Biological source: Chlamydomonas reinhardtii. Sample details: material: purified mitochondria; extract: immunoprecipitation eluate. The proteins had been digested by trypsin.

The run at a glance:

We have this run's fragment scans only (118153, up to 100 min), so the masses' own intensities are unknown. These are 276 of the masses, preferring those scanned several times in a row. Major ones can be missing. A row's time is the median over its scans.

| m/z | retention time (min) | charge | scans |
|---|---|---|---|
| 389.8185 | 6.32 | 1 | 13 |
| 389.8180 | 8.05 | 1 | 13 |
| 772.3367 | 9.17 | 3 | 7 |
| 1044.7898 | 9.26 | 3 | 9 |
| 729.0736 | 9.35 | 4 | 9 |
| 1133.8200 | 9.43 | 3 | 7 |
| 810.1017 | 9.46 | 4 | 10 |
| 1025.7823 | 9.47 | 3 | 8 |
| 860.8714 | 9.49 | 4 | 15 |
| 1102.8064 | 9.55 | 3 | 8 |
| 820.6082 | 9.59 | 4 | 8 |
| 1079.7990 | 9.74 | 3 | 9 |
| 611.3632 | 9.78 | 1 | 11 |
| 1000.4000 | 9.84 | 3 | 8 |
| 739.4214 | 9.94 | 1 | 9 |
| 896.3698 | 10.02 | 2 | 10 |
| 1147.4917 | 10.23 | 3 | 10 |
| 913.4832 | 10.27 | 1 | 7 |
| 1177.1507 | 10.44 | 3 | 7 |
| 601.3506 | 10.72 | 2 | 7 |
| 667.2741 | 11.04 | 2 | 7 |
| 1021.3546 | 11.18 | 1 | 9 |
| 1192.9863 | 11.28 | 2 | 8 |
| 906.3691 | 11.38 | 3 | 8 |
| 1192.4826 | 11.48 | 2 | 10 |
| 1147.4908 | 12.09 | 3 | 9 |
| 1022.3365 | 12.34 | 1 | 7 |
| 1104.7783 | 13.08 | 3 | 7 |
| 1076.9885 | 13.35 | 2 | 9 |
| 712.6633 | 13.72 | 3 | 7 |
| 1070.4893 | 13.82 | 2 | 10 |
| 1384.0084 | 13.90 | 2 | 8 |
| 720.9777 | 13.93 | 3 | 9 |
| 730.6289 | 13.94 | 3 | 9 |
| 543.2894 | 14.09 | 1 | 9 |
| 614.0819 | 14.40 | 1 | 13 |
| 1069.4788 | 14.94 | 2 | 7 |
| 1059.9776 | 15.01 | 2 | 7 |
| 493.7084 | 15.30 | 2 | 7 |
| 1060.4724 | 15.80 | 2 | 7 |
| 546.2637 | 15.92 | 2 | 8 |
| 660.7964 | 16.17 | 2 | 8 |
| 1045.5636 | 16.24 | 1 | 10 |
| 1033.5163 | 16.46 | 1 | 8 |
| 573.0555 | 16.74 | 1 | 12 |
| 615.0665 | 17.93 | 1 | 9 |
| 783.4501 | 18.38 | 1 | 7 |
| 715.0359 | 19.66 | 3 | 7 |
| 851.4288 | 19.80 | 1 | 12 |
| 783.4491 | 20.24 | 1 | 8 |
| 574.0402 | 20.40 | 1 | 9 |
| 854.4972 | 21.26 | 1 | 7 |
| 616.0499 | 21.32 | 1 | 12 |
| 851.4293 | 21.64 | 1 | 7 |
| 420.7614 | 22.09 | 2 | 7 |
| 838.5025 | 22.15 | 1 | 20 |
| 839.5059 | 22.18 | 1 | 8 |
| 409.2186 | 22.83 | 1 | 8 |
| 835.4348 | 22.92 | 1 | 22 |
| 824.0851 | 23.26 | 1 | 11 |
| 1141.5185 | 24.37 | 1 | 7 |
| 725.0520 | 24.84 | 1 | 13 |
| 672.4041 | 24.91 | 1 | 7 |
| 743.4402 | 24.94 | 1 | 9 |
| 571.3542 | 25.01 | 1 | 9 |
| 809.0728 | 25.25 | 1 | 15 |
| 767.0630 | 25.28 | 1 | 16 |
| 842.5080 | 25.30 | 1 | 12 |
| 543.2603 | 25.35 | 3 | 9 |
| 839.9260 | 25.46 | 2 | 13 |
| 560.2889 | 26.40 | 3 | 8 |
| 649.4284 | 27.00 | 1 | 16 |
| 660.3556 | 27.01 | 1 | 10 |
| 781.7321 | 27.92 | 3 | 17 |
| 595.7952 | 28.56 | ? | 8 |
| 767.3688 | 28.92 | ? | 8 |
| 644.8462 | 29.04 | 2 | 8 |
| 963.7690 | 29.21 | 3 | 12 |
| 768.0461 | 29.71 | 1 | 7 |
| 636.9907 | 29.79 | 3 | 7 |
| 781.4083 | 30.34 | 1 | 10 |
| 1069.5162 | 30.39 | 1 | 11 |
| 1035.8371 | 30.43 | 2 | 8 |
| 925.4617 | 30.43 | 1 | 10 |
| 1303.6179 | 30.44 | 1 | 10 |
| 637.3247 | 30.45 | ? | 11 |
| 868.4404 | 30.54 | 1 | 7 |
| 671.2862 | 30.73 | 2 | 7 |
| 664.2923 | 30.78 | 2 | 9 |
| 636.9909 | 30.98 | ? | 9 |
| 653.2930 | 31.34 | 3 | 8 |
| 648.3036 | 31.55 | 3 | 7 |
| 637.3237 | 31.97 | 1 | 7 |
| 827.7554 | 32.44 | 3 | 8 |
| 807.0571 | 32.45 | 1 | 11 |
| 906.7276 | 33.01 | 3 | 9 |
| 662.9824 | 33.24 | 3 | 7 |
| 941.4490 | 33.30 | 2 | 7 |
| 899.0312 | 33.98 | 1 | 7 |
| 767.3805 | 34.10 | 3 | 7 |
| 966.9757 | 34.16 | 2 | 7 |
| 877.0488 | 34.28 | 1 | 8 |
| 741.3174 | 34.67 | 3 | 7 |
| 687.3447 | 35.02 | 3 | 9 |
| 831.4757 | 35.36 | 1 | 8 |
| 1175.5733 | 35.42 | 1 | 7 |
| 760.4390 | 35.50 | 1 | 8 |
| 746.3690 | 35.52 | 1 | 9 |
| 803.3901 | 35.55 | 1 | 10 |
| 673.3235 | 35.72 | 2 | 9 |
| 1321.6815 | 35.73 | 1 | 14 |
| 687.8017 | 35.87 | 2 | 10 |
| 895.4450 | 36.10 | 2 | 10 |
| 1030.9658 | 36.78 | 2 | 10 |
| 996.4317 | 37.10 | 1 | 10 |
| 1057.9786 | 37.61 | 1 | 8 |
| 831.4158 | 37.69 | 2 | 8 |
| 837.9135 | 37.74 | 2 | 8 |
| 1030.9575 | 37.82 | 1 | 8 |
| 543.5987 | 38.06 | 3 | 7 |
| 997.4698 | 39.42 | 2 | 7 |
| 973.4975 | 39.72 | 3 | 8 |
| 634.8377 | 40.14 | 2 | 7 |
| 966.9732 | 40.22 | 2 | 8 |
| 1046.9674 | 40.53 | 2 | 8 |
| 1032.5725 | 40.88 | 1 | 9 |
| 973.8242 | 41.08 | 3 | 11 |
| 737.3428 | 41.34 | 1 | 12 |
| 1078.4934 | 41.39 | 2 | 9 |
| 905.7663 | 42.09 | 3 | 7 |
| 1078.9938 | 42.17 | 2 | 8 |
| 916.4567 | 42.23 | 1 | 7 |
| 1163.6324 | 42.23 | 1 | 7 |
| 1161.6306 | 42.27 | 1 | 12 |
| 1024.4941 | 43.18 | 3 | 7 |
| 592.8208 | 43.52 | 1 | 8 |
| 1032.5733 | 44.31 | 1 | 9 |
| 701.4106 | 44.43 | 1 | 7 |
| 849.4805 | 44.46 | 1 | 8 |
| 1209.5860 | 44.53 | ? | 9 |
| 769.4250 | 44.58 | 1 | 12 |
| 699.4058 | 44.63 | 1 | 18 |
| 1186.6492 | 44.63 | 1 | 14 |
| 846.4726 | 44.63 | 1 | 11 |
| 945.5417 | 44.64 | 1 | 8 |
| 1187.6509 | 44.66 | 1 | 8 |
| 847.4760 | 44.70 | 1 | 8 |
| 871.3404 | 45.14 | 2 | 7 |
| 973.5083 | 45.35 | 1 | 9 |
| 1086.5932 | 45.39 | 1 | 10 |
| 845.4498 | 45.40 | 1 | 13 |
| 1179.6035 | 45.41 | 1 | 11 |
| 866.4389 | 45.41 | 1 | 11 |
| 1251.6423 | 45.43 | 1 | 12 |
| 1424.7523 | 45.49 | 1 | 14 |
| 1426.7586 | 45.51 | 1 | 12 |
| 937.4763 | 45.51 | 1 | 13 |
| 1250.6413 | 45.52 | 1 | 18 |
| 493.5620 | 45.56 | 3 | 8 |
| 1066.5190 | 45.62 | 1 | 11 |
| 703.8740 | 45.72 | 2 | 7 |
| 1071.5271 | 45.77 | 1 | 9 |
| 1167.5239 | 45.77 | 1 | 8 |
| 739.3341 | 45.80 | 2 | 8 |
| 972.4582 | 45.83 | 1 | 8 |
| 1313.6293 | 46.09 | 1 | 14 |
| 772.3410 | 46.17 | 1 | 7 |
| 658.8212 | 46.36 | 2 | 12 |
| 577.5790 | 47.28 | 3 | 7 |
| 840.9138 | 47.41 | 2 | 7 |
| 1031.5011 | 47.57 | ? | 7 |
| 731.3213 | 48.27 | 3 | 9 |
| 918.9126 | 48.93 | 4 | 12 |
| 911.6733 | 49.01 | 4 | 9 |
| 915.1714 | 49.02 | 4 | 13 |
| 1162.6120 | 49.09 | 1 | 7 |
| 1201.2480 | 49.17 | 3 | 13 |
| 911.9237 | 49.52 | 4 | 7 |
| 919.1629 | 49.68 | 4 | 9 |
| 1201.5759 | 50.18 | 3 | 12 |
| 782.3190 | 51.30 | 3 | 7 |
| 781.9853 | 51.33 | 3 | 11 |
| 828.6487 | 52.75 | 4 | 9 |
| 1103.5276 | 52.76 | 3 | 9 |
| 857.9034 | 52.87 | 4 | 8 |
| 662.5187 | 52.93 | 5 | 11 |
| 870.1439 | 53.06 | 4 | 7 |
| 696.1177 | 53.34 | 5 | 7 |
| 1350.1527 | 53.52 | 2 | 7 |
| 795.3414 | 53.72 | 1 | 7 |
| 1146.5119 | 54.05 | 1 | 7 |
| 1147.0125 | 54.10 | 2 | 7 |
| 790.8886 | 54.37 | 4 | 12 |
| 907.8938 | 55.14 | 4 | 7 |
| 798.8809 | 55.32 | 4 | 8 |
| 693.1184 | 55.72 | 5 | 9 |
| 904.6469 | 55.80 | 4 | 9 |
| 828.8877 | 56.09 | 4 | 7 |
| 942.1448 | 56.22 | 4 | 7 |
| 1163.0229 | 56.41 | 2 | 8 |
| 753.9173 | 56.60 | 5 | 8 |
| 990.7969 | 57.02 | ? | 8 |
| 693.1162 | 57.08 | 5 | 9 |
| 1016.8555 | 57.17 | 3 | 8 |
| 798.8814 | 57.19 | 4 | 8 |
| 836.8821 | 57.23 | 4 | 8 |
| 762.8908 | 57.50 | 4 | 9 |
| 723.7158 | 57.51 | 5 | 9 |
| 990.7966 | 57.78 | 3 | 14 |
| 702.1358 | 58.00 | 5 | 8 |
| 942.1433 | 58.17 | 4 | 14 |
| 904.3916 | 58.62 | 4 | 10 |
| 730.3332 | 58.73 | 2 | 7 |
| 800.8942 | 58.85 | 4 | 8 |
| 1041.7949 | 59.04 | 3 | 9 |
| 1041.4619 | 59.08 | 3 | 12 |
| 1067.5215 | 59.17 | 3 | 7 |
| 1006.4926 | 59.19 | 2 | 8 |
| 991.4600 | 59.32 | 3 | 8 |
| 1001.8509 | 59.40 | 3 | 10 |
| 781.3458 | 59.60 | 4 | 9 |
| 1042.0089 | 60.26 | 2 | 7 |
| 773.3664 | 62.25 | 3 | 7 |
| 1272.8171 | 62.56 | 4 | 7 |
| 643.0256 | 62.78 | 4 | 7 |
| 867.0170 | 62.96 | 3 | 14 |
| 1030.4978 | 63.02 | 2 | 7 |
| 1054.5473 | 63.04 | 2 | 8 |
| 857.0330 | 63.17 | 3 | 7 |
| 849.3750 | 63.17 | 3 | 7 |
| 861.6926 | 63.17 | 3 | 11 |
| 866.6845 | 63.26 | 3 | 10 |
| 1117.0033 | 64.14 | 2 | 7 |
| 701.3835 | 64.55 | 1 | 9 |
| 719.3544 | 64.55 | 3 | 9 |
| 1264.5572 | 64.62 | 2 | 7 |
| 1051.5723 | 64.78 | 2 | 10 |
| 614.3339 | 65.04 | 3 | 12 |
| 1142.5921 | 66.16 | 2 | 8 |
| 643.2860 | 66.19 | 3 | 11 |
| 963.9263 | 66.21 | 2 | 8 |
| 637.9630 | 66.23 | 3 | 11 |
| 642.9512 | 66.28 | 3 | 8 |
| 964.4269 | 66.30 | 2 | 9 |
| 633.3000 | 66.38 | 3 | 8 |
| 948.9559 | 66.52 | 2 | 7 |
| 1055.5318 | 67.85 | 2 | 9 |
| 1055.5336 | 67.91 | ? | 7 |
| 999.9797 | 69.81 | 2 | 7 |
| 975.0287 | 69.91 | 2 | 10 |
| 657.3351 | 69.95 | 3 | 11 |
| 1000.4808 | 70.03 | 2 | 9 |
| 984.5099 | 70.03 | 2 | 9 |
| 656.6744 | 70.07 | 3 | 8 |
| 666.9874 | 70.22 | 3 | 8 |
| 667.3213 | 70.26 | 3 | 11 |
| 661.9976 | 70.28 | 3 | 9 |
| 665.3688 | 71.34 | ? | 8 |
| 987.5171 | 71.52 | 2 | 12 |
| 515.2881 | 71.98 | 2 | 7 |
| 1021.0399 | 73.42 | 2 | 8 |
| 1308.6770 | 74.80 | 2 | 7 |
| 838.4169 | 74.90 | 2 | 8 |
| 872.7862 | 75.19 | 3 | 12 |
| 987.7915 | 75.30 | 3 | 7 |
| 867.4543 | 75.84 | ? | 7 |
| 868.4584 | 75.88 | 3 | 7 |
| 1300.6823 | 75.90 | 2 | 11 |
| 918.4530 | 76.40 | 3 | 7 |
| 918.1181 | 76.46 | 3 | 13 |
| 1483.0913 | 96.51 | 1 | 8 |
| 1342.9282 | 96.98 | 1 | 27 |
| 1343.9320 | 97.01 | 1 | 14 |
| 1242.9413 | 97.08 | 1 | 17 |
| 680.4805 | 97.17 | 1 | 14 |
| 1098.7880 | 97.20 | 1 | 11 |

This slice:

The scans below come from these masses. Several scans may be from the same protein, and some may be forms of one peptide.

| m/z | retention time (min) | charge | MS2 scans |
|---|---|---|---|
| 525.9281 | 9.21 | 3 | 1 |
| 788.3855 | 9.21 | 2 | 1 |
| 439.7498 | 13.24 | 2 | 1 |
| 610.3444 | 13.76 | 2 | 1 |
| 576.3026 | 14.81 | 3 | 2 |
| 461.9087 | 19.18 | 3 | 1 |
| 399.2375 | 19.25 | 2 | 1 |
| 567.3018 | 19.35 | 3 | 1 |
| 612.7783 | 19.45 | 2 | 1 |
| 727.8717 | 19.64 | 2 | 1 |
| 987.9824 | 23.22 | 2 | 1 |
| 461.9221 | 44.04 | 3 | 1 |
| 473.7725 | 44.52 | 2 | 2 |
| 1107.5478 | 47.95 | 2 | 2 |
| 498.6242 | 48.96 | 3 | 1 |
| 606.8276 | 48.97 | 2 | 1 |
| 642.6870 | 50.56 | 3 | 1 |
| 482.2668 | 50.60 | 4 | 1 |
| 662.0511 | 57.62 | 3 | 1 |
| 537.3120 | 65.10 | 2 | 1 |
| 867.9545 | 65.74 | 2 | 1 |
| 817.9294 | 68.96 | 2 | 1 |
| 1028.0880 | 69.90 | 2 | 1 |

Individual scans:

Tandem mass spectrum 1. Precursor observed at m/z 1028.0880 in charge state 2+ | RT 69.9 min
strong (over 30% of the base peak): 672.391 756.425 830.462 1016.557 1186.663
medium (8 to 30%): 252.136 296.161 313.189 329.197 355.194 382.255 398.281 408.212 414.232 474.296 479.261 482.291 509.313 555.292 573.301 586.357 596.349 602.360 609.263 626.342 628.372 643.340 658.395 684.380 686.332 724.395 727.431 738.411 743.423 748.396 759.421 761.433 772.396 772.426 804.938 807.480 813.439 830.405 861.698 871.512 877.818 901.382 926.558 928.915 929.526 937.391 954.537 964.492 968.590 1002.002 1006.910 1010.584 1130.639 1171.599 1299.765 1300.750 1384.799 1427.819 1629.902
Possible sequences:
  IAAGLTTGALGISVASPTDLVK	high, 99%
Labelled peaks:
| m/z | ion |
|---|---|
| 474.296 | y4 |
| 672.391 | y6 |
| 759.421 | y7 |
| 830.462 | y8 |
| 929.526 | y9 |
| 1016.557 | y10 |
| 1186.663 | y12 |
| 1299.765 | y13 |
| 1427.819 | y15 |
| 1629.902 | y17 |
| 313.189 | b4 |
| 628.372 | b7 |
| 756.425 | b9 |
| 813.439 | y8-NH3 |
| 509.313 | b6-H2O |
| 738.411 | b9-H2O |

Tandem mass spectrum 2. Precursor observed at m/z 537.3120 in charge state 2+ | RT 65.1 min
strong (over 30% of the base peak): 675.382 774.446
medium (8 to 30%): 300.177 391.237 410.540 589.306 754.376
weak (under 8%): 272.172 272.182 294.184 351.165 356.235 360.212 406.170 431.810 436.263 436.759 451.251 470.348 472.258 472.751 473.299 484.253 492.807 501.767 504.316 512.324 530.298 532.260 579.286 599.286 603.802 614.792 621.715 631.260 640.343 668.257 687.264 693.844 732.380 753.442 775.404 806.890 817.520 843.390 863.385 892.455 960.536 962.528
Possible sequences:
  LWVGNLPFK	high, 99%
Labelled peaks:
| m/z | ion |
|---|---|
| 294.184 | y2 |
| 391.237 | y3 |
| 504.316 | y4 |
| 675.382 | y6 |
| 774.446 | y7 |
| 960.536 | y8 |
| 472.258 | y8-NH3++ |
| 272.172 | a2 |

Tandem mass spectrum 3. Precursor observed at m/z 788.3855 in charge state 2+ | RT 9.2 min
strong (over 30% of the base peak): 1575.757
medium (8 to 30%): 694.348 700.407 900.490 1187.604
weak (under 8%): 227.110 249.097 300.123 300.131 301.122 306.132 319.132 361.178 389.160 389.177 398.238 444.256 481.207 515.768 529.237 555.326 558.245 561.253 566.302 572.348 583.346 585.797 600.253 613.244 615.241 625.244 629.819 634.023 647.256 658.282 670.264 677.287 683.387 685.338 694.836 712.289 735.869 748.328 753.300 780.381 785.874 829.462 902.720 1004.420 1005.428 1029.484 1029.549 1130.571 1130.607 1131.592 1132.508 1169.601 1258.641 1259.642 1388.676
Possible sequences:
  STEAGTEAEQKPTAR	high, 99%
Labelled peaks:
| m/z | ion |
|---|---|
| 444.256 | y4 |
| 572.348 | y5 |
| 700.407 | y6 |
| 829.462 | y7 |
| 900.490 | y8 |
| 1029.549 | y9 |
| 1130.571 | y10 |
| 1187.604 | y11 |
| 1258.641 | y12 |
| 629.819 | y12++ |
| 694.348 | y13++ |
| 389.160 | b4 |
| 1004.420 | b10 |
| 1132.508 | b11 |
| 555.326 | y5-NH3 |
| 683.387 | y6-NH3 |
| 1169.601 | y11-H2O |
| 585.797 | y11-NH3++ |
| 685.338 | y13-H2O++ |
| 735.869 | y14-H2O++ |
| 300.123 | b3-H2O |
| 558.245 | b11-NH3++ |
| 1575.757 | precursor |
| 398.238 | KPTA internal |

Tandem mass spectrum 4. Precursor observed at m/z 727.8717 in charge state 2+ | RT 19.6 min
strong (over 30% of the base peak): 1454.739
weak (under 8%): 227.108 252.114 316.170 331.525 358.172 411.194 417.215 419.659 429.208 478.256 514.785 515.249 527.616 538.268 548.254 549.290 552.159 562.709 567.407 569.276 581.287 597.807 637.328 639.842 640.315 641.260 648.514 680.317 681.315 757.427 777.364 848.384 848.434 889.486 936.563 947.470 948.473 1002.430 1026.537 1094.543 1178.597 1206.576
Possible sequences:
  ASQAAHNPAVFVDK	high, 99%
Labelled peaks:
| m/z | ion |
|---|---|
| 889.486 | y8 |
| 1026.537 | y9 |
| 549.290 | y10++ |
| 358.172 | b4 |
| 429.208 | b5 |
| 680.317 | b7 |
| 777.364 | b8 |
| 947.470 | b10 |
| 1094.543 | b11 |
| 757.427 | y7-H2O |
| 411.194 | b5-H2O |
| 548.254 | b6-H2O |
| 1454.739 | precursor |

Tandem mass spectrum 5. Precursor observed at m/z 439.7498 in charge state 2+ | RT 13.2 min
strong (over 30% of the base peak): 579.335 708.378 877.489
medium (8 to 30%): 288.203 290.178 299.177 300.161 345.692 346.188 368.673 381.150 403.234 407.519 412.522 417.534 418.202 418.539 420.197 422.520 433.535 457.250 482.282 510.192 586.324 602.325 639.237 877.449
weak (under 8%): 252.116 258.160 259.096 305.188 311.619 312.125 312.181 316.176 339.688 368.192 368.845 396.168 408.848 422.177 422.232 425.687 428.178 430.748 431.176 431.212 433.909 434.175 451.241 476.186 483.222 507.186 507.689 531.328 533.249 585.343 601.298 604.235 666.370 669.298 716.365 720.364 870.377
Possible sequences:
  GIEPGLHR	medium, 75%
Labelled peaks:
| m/z | ion |
|---|---|
| 312.181 | y2 |
| 482.282 | y4 |
| 579.335 | y5 |
| 708.378 | y6 |
| 345.692 | y6-H2O++ |
Further peaks fit a co-eluting peptide: NHEEEM[Oxidation]KDLR, charge 3, m/z 439.54; its peaks: y2 288.203, b3 381.150, b4 510.192, y4 531.328, b5 639.237

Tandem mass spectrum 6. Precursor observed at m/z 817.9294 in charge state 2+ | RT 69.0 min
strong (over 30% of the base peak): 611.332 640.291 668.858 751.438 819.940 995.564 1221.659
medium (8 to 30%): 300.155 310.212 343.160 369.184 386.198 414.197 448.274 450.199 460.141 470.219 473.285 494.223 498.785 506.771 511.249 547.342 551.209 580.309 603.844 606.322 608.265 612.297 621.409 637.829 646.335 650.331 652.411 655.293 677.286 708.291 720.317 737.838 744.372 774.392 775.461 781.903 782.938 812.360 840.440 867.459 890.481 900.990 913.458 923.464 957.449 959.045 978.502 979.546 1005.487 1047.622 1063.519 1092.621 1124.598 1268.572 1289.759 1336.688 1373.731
Possible sequences:
  ALDNPEPFGFVTSLK	high, 99%
Labelled peaks:
| m/z | ion |
|---|---|
| 448.274 | y4 |
| 547.342 | y5 |
| 751.438 | y7 |
| 995.564 | y9 |
| 1124.598 | y10 |
| 1221.659 | y11 |
| 611.332 | y11++ |
| 300.155 | b3 |
| 414.197 | b4 |
| 511.249 | b5 |
| 640.291 | b6 |
| 494.223 | b5-NH3 |
| 720.317 | b7-NH3 |
| 612.297 | a6 |
| 343.160 | LDN internal |

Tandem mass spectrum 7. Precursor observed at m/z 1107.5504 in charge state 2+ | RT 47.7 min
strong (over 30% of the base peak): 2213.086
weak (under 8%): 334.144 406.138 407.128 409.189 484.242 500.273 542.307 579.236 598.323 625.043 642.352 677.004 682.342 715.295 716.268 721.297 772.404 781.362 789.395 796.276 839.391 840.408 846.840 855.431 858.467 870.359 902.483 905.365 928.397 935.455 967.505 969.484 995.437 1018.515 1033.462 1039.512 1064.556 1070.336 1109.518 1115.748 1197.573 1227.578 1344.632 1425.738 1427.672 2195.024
Possible sequences:
  SKELTTEIDN[Deamidated]N[Deamidated]IEQISSYK	very low, 25%
  SKELTTEIDN[Deamidated]NIEQISSYK picked at isotope +1	very low, 20%
Labelled peaks (first sequence):
| m/z | ion |
|---|---|
| 484.242 | y4 |
| 967.505 | y8 |
| 1197.573 | y10 |
| 935.455 | y16++ |
| 789.395 | b7 |
| 902.483 | b8 |
| 642.352 | b6-H2O |

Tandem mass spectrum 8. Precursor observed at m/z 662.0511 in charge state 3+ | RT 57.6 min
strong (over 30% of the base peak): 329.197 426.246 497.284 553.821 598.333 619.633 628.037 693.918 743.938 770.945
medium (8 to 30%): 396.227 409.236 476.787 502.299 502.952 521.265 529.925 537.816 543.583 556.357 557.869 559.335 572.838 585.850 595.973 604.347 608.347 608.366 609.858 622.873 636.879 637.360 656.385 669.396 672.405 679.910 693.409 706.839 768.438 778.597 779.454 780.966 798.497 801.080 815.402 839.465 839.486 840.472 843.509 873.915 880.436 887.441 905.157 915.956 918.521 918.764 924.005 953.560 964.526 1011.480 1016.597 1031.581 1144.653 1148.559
Possible sequences:
  SGTKKPVVSFIAGLTAPPGR picked at isotope +1	fairly high, 90%
Labelled peaks:
| m/z | ion |
|---|---|
| 329.197 | y3 |
| 426.246 | y4 |
| 497.284 | y5 |
| 598.333 | y6 |
| 768.438 | y8 |
| 839.465 | y9 |
| 476.787 | y10++ |
| 502.299 | b5 |
| 1031.581 | b10 |
| 1144.653 | b11 |
| 572.838 | b11++ |
| 608.366 | b12++ |
| 636.879 | b13++ |
| 693.409 | b14++ |
| 743.938 | b15++ |
| 779.454 | b16++ |
| 770.945 | b16-NH3++ |
| 840.472 | y9 M+1 |

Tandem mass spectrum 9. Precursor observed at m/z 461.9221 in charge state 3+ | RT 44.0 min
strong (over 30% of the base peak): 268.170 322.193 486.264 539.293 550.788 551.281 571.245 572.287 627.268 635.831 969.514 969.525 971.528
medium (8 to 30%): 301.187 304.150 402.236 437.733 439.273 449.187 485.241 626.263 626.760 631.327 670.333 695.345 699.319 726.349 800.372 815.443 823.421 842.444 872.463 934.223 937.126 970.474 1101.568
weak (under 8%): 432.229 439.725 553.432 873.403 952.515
Possible sequences:
  IGIMPGYIHTPGK	high, 99%
Labelled peaks:
| m/z | ion |
|---|---|
| 301.187 | y3 |
| 402.236 | y4 |
| 539.293 | y5 |
| 815.443 | y7 |
| 872.463 | y8 |
| 969.514 | y9 |
| 550.788 | y10++ |
| 635.831 | y12++ |
| 449.187 | MPGY internal |

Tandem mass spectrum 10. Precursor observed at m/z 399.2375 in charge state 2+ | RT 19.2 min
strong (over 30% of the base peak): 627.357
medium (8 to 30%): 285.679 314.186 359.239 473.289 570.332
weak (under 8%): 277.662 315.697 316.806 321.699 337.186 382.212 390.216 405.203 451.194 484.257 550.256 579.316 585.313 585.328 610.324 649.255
Possible sequences:
  GLGPNIAR	high, 98%
Labelled peaks:
| m/z | ion |
|---|---|
| 359.239 | y3 |
| 473.289 | y4 |
| 570.332 | y5 |
| 627.357 | y6 |
| 314.186 | y6++ |
| 610.324 | y6-NH3 |

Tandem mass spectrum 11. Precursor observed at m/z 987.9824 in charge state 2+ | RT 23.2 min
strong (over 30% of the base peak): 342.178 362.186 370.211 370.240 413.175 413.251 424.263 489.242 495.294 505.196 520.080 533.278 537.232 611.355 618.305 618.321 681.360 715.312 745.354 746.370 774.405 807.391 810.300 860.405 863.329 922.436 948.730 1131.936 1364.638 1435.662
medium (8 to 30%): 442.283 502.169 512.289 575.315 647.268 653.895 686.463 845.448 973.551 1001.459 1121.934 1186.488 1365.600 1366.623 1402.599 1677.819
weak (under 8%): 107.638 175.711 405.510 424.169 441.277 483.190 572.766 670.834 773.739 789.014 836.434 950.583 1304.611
Possible sequences:
  VGAAVAAAYAEQQQQQGER	fairly high, 90%
Labelled peaks:
| m/z | ion |
|---|---|
| 489.242 | y4 |
| 745.354 | y6 |
| 1001.459 | y8 |
| 1364.638 | y11 |
| 1435.662 | y12 |
| 611.355 | b8 |
| 774.405 | b9 |
| 845.448 | b10 |

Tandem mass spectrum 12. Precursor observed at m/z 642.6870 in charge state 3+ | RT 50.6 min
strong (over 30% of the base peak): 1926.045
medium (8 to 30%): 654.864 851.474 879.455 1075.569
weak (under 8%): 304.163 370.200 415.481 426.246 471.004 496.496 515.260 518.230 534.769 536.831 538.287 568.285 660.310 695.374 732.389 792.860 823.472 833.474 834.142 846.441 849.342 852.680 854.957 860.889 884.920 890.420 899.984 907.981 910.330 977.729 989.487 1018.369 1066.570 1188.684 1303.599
Possible sequences:
  KGGTSHLGLPVFNTVAEAK	fairly high, 90%
Labelled peaks:
| m/z | ion |
|---|---|
| 732.389 | y7 |
| 879.455 | y8 |
| 1075.569 | y10 |
| 538.287 | y10++ |
| 1188.684 | y11 |
| 568.285 | b6 |
| 851.474 | b9 |
| 426.246 | b9++ |
| 654.864 | b13++ |
| 854.957 | b17++ |
| 833.474 | b9-H2O |
| 846.441 | b17-NH3++ |
| 1926.045 | precursor |

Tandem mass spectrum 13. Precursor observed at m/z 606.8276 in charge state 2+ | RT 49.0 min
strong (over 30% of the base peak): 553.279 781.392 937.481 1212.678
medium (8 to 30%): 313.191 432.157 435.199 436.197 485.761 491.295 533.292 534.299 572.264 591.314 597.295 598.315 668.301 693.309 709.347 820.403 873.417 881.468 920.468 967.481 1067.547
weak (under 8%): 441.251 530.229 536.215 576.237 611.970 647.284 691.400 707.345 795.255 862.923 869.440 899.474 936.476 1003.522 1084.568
Possible sequences:
  FKGVLDC[Carbamidomethyl]FVK	high, 99%
Labelled peaks:
| m/z | ion |
|---|---|
| 553.279 | y4 |
| 668.301 | y5 |
| 781.392 | y6 |
| 937.481 | y8 |
| 533.292 | y9++ |
| 820.403 | b7 |
| 598.315 | precursor-NH3++ |
| 536.215 | LDC[Carbamidomethyl]F internal |

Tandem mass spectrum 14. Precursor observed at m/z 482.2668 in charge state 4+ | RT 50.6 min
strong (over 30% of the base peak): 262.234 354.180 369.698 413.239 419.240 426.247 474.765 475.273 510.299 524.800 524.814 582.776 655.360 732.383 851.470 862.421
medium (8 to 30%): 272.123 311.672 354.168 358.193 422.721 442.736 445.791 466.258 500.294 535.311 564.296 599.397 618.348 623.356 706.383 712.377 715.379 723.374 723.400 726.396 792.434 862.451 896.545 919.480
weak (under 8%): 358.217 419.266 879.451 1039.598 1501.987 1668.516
Same neutral mass as scan 12, at another charge and at about the same time. Shared peaks include scan 12's b9, b9++, y7 and y8.
Possible sequences:
  KGGTSHLGLPVFNTVAEAK	fairly high, 90%
Labelled peaks:
| m/z | ion |
|---|---|
| 618.348 | y6 |
| 732.383 | y7 |
| 879.451 | y8 |
| 623.356 | y12++ |
| 369.698 | b8++ |
| 851.470 | b9 |
| 426.247 | b9++ |
| 474.765 | b10++ |
| 862.421 | y8-NH3 |
| 862.451 | y17-NH3++ |
| 466.258 | b10-NH3++ |
| 272.123 | AEA internal |

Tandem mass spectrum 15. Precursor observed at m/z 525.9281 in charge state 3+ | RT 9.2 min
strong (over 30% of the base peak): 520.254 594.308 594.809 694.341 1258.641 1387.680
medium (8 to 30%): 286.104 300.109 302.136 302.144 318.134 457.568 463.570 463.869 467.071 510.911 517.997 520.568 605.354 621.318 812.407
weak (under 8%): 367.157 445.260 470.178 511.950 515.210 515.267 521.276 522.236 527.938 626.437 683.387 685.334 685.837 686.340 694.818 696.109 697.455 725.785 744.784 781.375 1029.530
Possible sequences:
  STEAGTEAEQKPTAR	very low, 35%
Labelled peaks:
| m/z | ion |
|---|---|
| 1029.530 | y9 |
| 515.267 | y9++ |
| 594.308 | y11++ |
| 1258.641 | y12 |
| 1387.680 | y13 |
| 694.341 | y13++ |
| 318.134 | b3 |
| 683.387 | y6-NH3 |
| 621.318 | y12-NH3++ |
| 685.334 | y13-H2O++ |
| 685.837 | y13-NH3++ |
| 520.254 | precursor-NH3+++ |
| 302.136 | TEA internal |
| 594.809 | y11++ M+1 |
| 686.340 | y13-NH3++ M+1 |

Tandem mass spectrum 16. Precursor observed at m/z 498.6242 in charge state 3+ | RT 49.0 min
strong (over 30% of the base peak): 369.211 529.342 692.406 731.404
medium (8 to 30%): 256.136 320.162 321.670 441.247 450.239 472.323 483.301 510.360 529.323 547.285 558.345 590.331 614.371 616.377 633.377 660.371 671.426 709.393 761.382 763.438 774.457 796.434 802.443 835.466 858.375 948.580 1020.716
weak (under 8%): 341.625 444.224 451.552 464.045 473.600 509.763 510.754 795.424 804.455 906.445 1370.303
Possible sequences:
  KYPSAIAAYGIIAR	fairly high, 90%
Labelled peaks:
| m/z | ion |
|---|---|
| 472.323 | y4 |
| 529.342 | y5 |
| 692.406 | y6 |
| 763.438 | y7 |
| 547.285 | b5 |
| 660.371 | b6 |
| 731.404 | b7 |
| 802.443 | b8 |
| 369.211 | PSAI internal |

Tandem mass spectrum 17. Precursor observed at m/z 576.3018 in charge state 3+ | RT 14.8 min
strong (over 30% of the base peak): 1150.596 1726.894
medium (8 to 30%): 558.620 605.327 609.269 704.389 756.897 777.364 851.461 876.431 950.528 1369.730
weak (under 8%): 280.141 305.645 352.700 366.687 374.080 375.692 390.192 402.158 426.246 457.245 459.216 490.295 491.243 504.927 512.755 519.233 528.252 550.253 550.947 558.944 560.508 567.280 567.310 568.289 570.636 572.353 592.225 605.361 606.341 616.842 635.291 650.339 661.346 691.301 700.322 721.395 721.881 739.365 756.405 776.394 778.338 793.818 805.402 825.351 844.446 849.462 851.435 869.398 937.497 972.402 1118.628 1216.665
Possible sequences:
  SQAAHNPAVFVDKNTK	high, 99%
Labelled peaks:
| m/z | ion |
|---|---|
| 490.295 | y4 |
| 605.327 | y5 |
| 704.389 | y6 |
| 352.700 | y6++ |
| 851.461 | y7 |
| 950.528 | y8 |
| 1118.628 | y10 |
| 616.842 | y11++ |
| 1369.730 | y12 |
| 756.405 | y14++ |
| 609.269 | b6 |
| 777.364 | b8 |
| 876.431 | b9 |
| 570.636 | precursor-NH3+++ |
| 1726.894 | precursor |
| 280.141 | AAH internal |
| 459.216 | DKNT internal |

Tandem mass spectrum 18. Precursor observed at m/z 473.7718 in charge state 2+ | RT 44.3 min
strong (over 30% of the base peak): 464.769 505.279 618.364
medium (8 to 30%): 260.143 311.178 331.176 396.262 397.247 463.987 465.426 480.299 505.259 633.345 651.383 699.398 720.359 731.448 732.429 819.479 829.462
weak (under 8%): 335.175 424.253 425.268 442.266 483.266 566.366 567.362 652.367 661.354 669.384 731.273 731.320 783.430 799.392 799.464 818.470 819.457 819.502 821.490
Possible sequences:
  QSLLGIGMK	high, 99%
Labelled peaks:
| m/z | ion |
|---|---|
| 335.175 | y3 |
| 505.279 | y5 |
| 618.364 | y6 |
| 731.448 | y7 |
| 442.266 | b4 |
| 260.143 | y2-H2O |
| 424.253 | b4-H2O |
| 651.383 | b7-H2O |
| 652.367 | b7-NH3 |
| 464.769 | precursor-H2O++ |

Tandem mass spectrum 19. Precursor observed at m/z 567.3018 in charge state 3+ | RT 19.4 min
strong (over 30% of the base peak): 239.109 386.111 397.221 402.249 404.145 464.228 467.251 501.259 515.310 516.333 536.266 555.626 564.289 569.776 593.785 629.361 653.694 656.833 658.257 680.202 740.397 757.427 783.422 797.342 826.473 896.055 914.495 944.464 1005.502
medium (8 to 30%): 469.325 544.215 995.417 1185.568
Possible sequences:
  KLSGAAPASC[Carbamidomethyl]QNLVAGR	fairly high, 90%
Labelled peaks:
| m/z | ion |
|---|---|
| 402.249 | y4 |
| 629.361 | y6 |
| 757.427 | y7 |
| 783.422 | b9 |
| 536.266 | b11++ |
| 1185.568 | b12 |
| 740.397 | y7-NH3 |
| 544.215 | PASC[Carbamidomethyl]Q internal |
| 658.257 | PASC[Carbamidomethyl]QN internal |

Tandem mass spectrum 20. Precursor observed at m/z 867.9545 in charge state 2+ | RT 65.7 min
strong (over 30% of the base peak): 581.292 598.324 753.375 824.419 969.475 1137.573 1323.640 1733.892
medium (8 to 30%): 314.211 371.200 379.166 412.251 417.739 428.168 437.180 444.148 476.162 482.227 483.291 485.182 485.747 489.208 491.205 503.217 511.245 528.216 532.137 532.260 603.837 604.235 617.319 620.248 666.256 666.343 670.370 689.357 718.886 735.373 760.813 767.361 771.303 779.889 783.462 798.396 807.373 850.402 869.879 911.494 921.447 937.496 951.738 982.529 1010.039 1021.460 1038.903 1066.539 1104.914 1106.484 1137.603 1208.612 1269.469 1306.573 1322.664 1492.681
Possible sequences:
  NAIIN[Deamidated]AAELASYDQIK	low, 55%
  N[Deamidated]AIINAAELASYDQIK	low, 40%
The site of the modification is ambiguous.
Labelled peaks (first sequence):
| m/z | ion |
|---|---|
| 666.343 | y5 |
| 753.375 | y6 |
| 824.419 | y7 |
| 937.496 | y8 |
| 1066.539 | y9 |
| 1137.573 | y10 |
| 1208.612 | y11 |
| 1323.640 | y12 |
| 412.251 | b4 |
| 798.396 | b8 |
| 581.292 | b6-NH3 |

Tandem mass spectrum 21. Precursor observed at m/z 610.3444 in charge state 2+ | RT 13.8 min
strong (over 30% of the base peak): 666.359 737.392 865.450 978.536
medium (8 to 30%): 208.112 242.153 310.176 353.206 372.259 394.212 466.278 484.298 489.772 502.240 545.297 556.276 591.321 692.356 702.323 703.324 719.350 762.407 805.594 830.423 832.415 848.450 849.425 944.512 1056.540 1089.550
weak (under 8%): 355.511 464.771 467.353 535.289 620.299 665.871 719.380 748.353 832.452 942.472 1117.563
Possible sequences:
  LQLQAGGNKYK	high, 99%
Labelled peaks:
| m/z | ion |
|---|---|
| 310.176 | y2 |
| 666.359 | y6 |
| 737.392 | y7 |
| 865.450 | y8 |
| 978.536 | y9 |
| 489.772 | y9++ |
| 242.153 | b2 |
| 535.289 | y4-NH3 |
| 1056.540 | b10-NH3 |

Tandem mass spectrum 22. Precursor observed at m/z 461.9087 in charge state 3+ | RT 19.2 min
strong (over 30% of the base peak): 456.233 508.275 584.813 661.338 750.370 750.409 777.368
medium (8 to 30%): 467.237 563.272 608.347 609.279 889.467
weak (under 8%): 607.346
Compared with scan 17, the neutral mass is about 343.18 Da lighter. Shared peaks include that scan's b6 and b8. Moved by the same mass, divided by the ion's charge: that scan's y7 to 508.275 (y4 here), y8 to 607.346 (y5 here), y14++ to 584.813 (y11++ here).
Possible sequences:
  SQAAHNPAVFVDK	fairly high, 90%
Labelled peaks:
| m/z | ion |
|---|---|
| 508.275 | y4 |
| 607.346 | y5 |
| 889.467 | y8 |
| 584.813 | y11++ |
| 609.279 | b6 |
| 777.368 | b8 |
| 456.233 | precursor-NH3+++ |

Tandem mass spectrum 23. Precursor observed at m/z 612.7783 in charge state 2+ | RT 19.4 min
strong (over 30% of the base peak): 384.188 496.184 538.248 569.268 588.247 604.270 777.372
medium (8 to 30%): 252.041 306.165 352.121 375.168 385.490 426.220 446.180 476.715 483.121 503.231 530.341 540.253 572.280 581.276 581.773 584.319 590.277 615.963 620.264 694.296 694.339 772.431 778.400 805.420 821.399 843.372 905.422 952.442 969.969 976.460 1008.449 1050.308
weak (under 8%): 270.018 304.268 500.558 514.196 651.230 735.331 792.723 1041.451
Possible sequences:
  SPAQM[Oxidation]GVTMMR	fairly high, 95%
Labelled peaks:
| m/z | ion |
|---|---|
| 306.165 | y2 |
| 538.248 | y4 |
| 694.339 | y6 |
| 569.268 | y10++ |
| 384.188 | b4 |
| 588.247 | b6 |
| 777.372 | y7-CH4SO |
| 476.715 | y8-NH3++ |
| 514.196 | b5-NH3 |
| 604.270 | precursor-NH3++ |

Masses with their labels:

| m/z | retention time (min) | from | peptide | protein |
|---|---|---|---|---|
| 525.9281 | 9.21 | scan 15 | STEAGTEAEQKPTAR (only a guess) | Uncharacterized protein (A8IAJ4), if the peptide is right |
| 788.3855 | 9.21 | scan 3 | STEAGTEAEQKPTAR | Uncharacterized protein (A8IAJ4) |
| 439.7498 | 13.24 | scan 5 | GIEPGLHR (uncertain) | Uncharacterized protein (A8J1X0), if the peptide is right |
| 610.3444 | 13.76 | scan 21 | LQLQAGGNKYK | Uncharacterized protein (A8J1X0) |
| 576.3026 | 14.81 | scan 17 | SQAAHNPAVFVDKNTK | Succinate--CoA ligase [ADP-forming] subunit alpha, mitochondrial (A8IWJ8) |
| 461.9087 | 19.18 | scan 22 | SQAAHNPAVFVDK | Succinate--CoA ligase [ADP-forming] subunit alpha, mitochondrial (A8IWJ8) |
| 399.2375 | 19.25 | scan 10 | GLGPNIAR | Uncharacterized protein (A8J1X0) |
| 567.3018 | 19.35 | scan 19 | KLSGAAPASC[Carbamidomethyl]QNLVAGR | Aldehyde dehydrogenase domain-containing protein (A8J5Z8) |
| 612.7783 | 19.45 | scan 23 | SPAQM[Oxidation]GVTMMR | Succinate--CoA ligase [ADP-forming] subunit alpha, mitochondrial (A8IWJ8) |
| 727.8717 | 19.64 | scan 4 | ASQAAHNPAVFVDK | Succinate--CoA ligase [ADP-forming] subunit alpha, mitochondrial (A8IWJ8) |
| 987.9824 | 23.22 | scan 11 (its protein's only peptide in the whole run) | VGAAVAAAYAEQQQQQGER | Pseudouridine-5'-phosphate glycosidase (A0A2K3E3X7) (rests on one peptide) |
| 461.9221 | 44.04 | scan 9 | IGIMPGYIHTPGK | Succinate--CoA ligase [ADP-forming] subunit alpha, mitochondrial (A8IWJ8) |
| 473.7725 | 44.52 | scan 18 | QSLLGIGMK | Uncharacterized protein (A8J1X0) |
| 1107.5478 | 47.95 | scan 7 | SKELTTEIDN[Deamidated]N[Deamidated]IEQISSYK (only a guess) | - |
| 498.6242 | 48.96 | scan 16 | KYPSAIAAYGIIAR | Uncharacterized protein (A8J1X0) |
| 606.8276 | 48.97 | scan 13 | FKGVLDC[Carbamidomethyl]FVK | Uncharacterized protein (A8J1X0) |
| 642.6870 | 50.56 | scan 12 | KGGTSHLGLPVFNTVAEAK | Succinate--CoA ligase [ADP-forming] subunit alpha, mitochondrial (A8IWJ8) |
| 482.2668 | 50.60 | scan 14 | KGGTSHLGLPVFNTVAEAK | Succinate--CoA ligase [ADP-forming] subunit alpha, mitochondrial (A8IWJ8) |
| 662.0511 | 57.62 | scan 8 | SGTKKPVVSFIAGLTAPPGR picked at isotope +1 | Succinate--CoA ligase [ADP-forming] subunit alpha, mitochondrial (A8IWJ8) |
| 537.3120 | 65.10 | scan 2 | LWVGNLPFK | Uncharacterized protein (A8IAJ4) |
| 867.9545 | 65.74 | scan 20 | NAIIN[Deamidated]AAELASYDQIK (site uncertain) | Uncharacterized protein (A8J1X0) |
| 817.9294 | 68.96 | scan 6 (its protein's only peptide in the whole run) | ALDNPEPFGFVTSLK | Uncharacterized protein (A0A2K3DGK2) (rests on one peptide) |
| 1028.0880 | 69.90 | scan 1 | IAAGLTTGALGISVASPTDLVK | Uncharacterized protein (A8J1X0) |

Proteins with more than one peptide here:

- Scans 1, 10, 13, 16, 18, 20 and 21: 7 peptides of Uncharacterized protein (CHLRE_06g278750v5, A8J1X0). These scans cover residues 41-51, 113-134, 150-163, 173-205 and 244-253 of its 298 residues. Scan 5 may belong here too.
- Scans 2 and 3: 2 peptides of Uncharacterized protein (CHLRE_02g079400v5, A8IAJ4). These scans cover residues 35-58 of its 146 residues. Scan 15 may belong here too.
- Scans 4, 8, 9, 12, 14, 17, 22 and 23: 7 peptides of Succinate--CoA ligase [ADP-forming] subunit alpha, mitochondrial (CHLRE_03g193850v5, A8IWJ8). These scans cover residues 27-43, 76-94, 169-181, 259-278 and 311-321 of its 329 residues.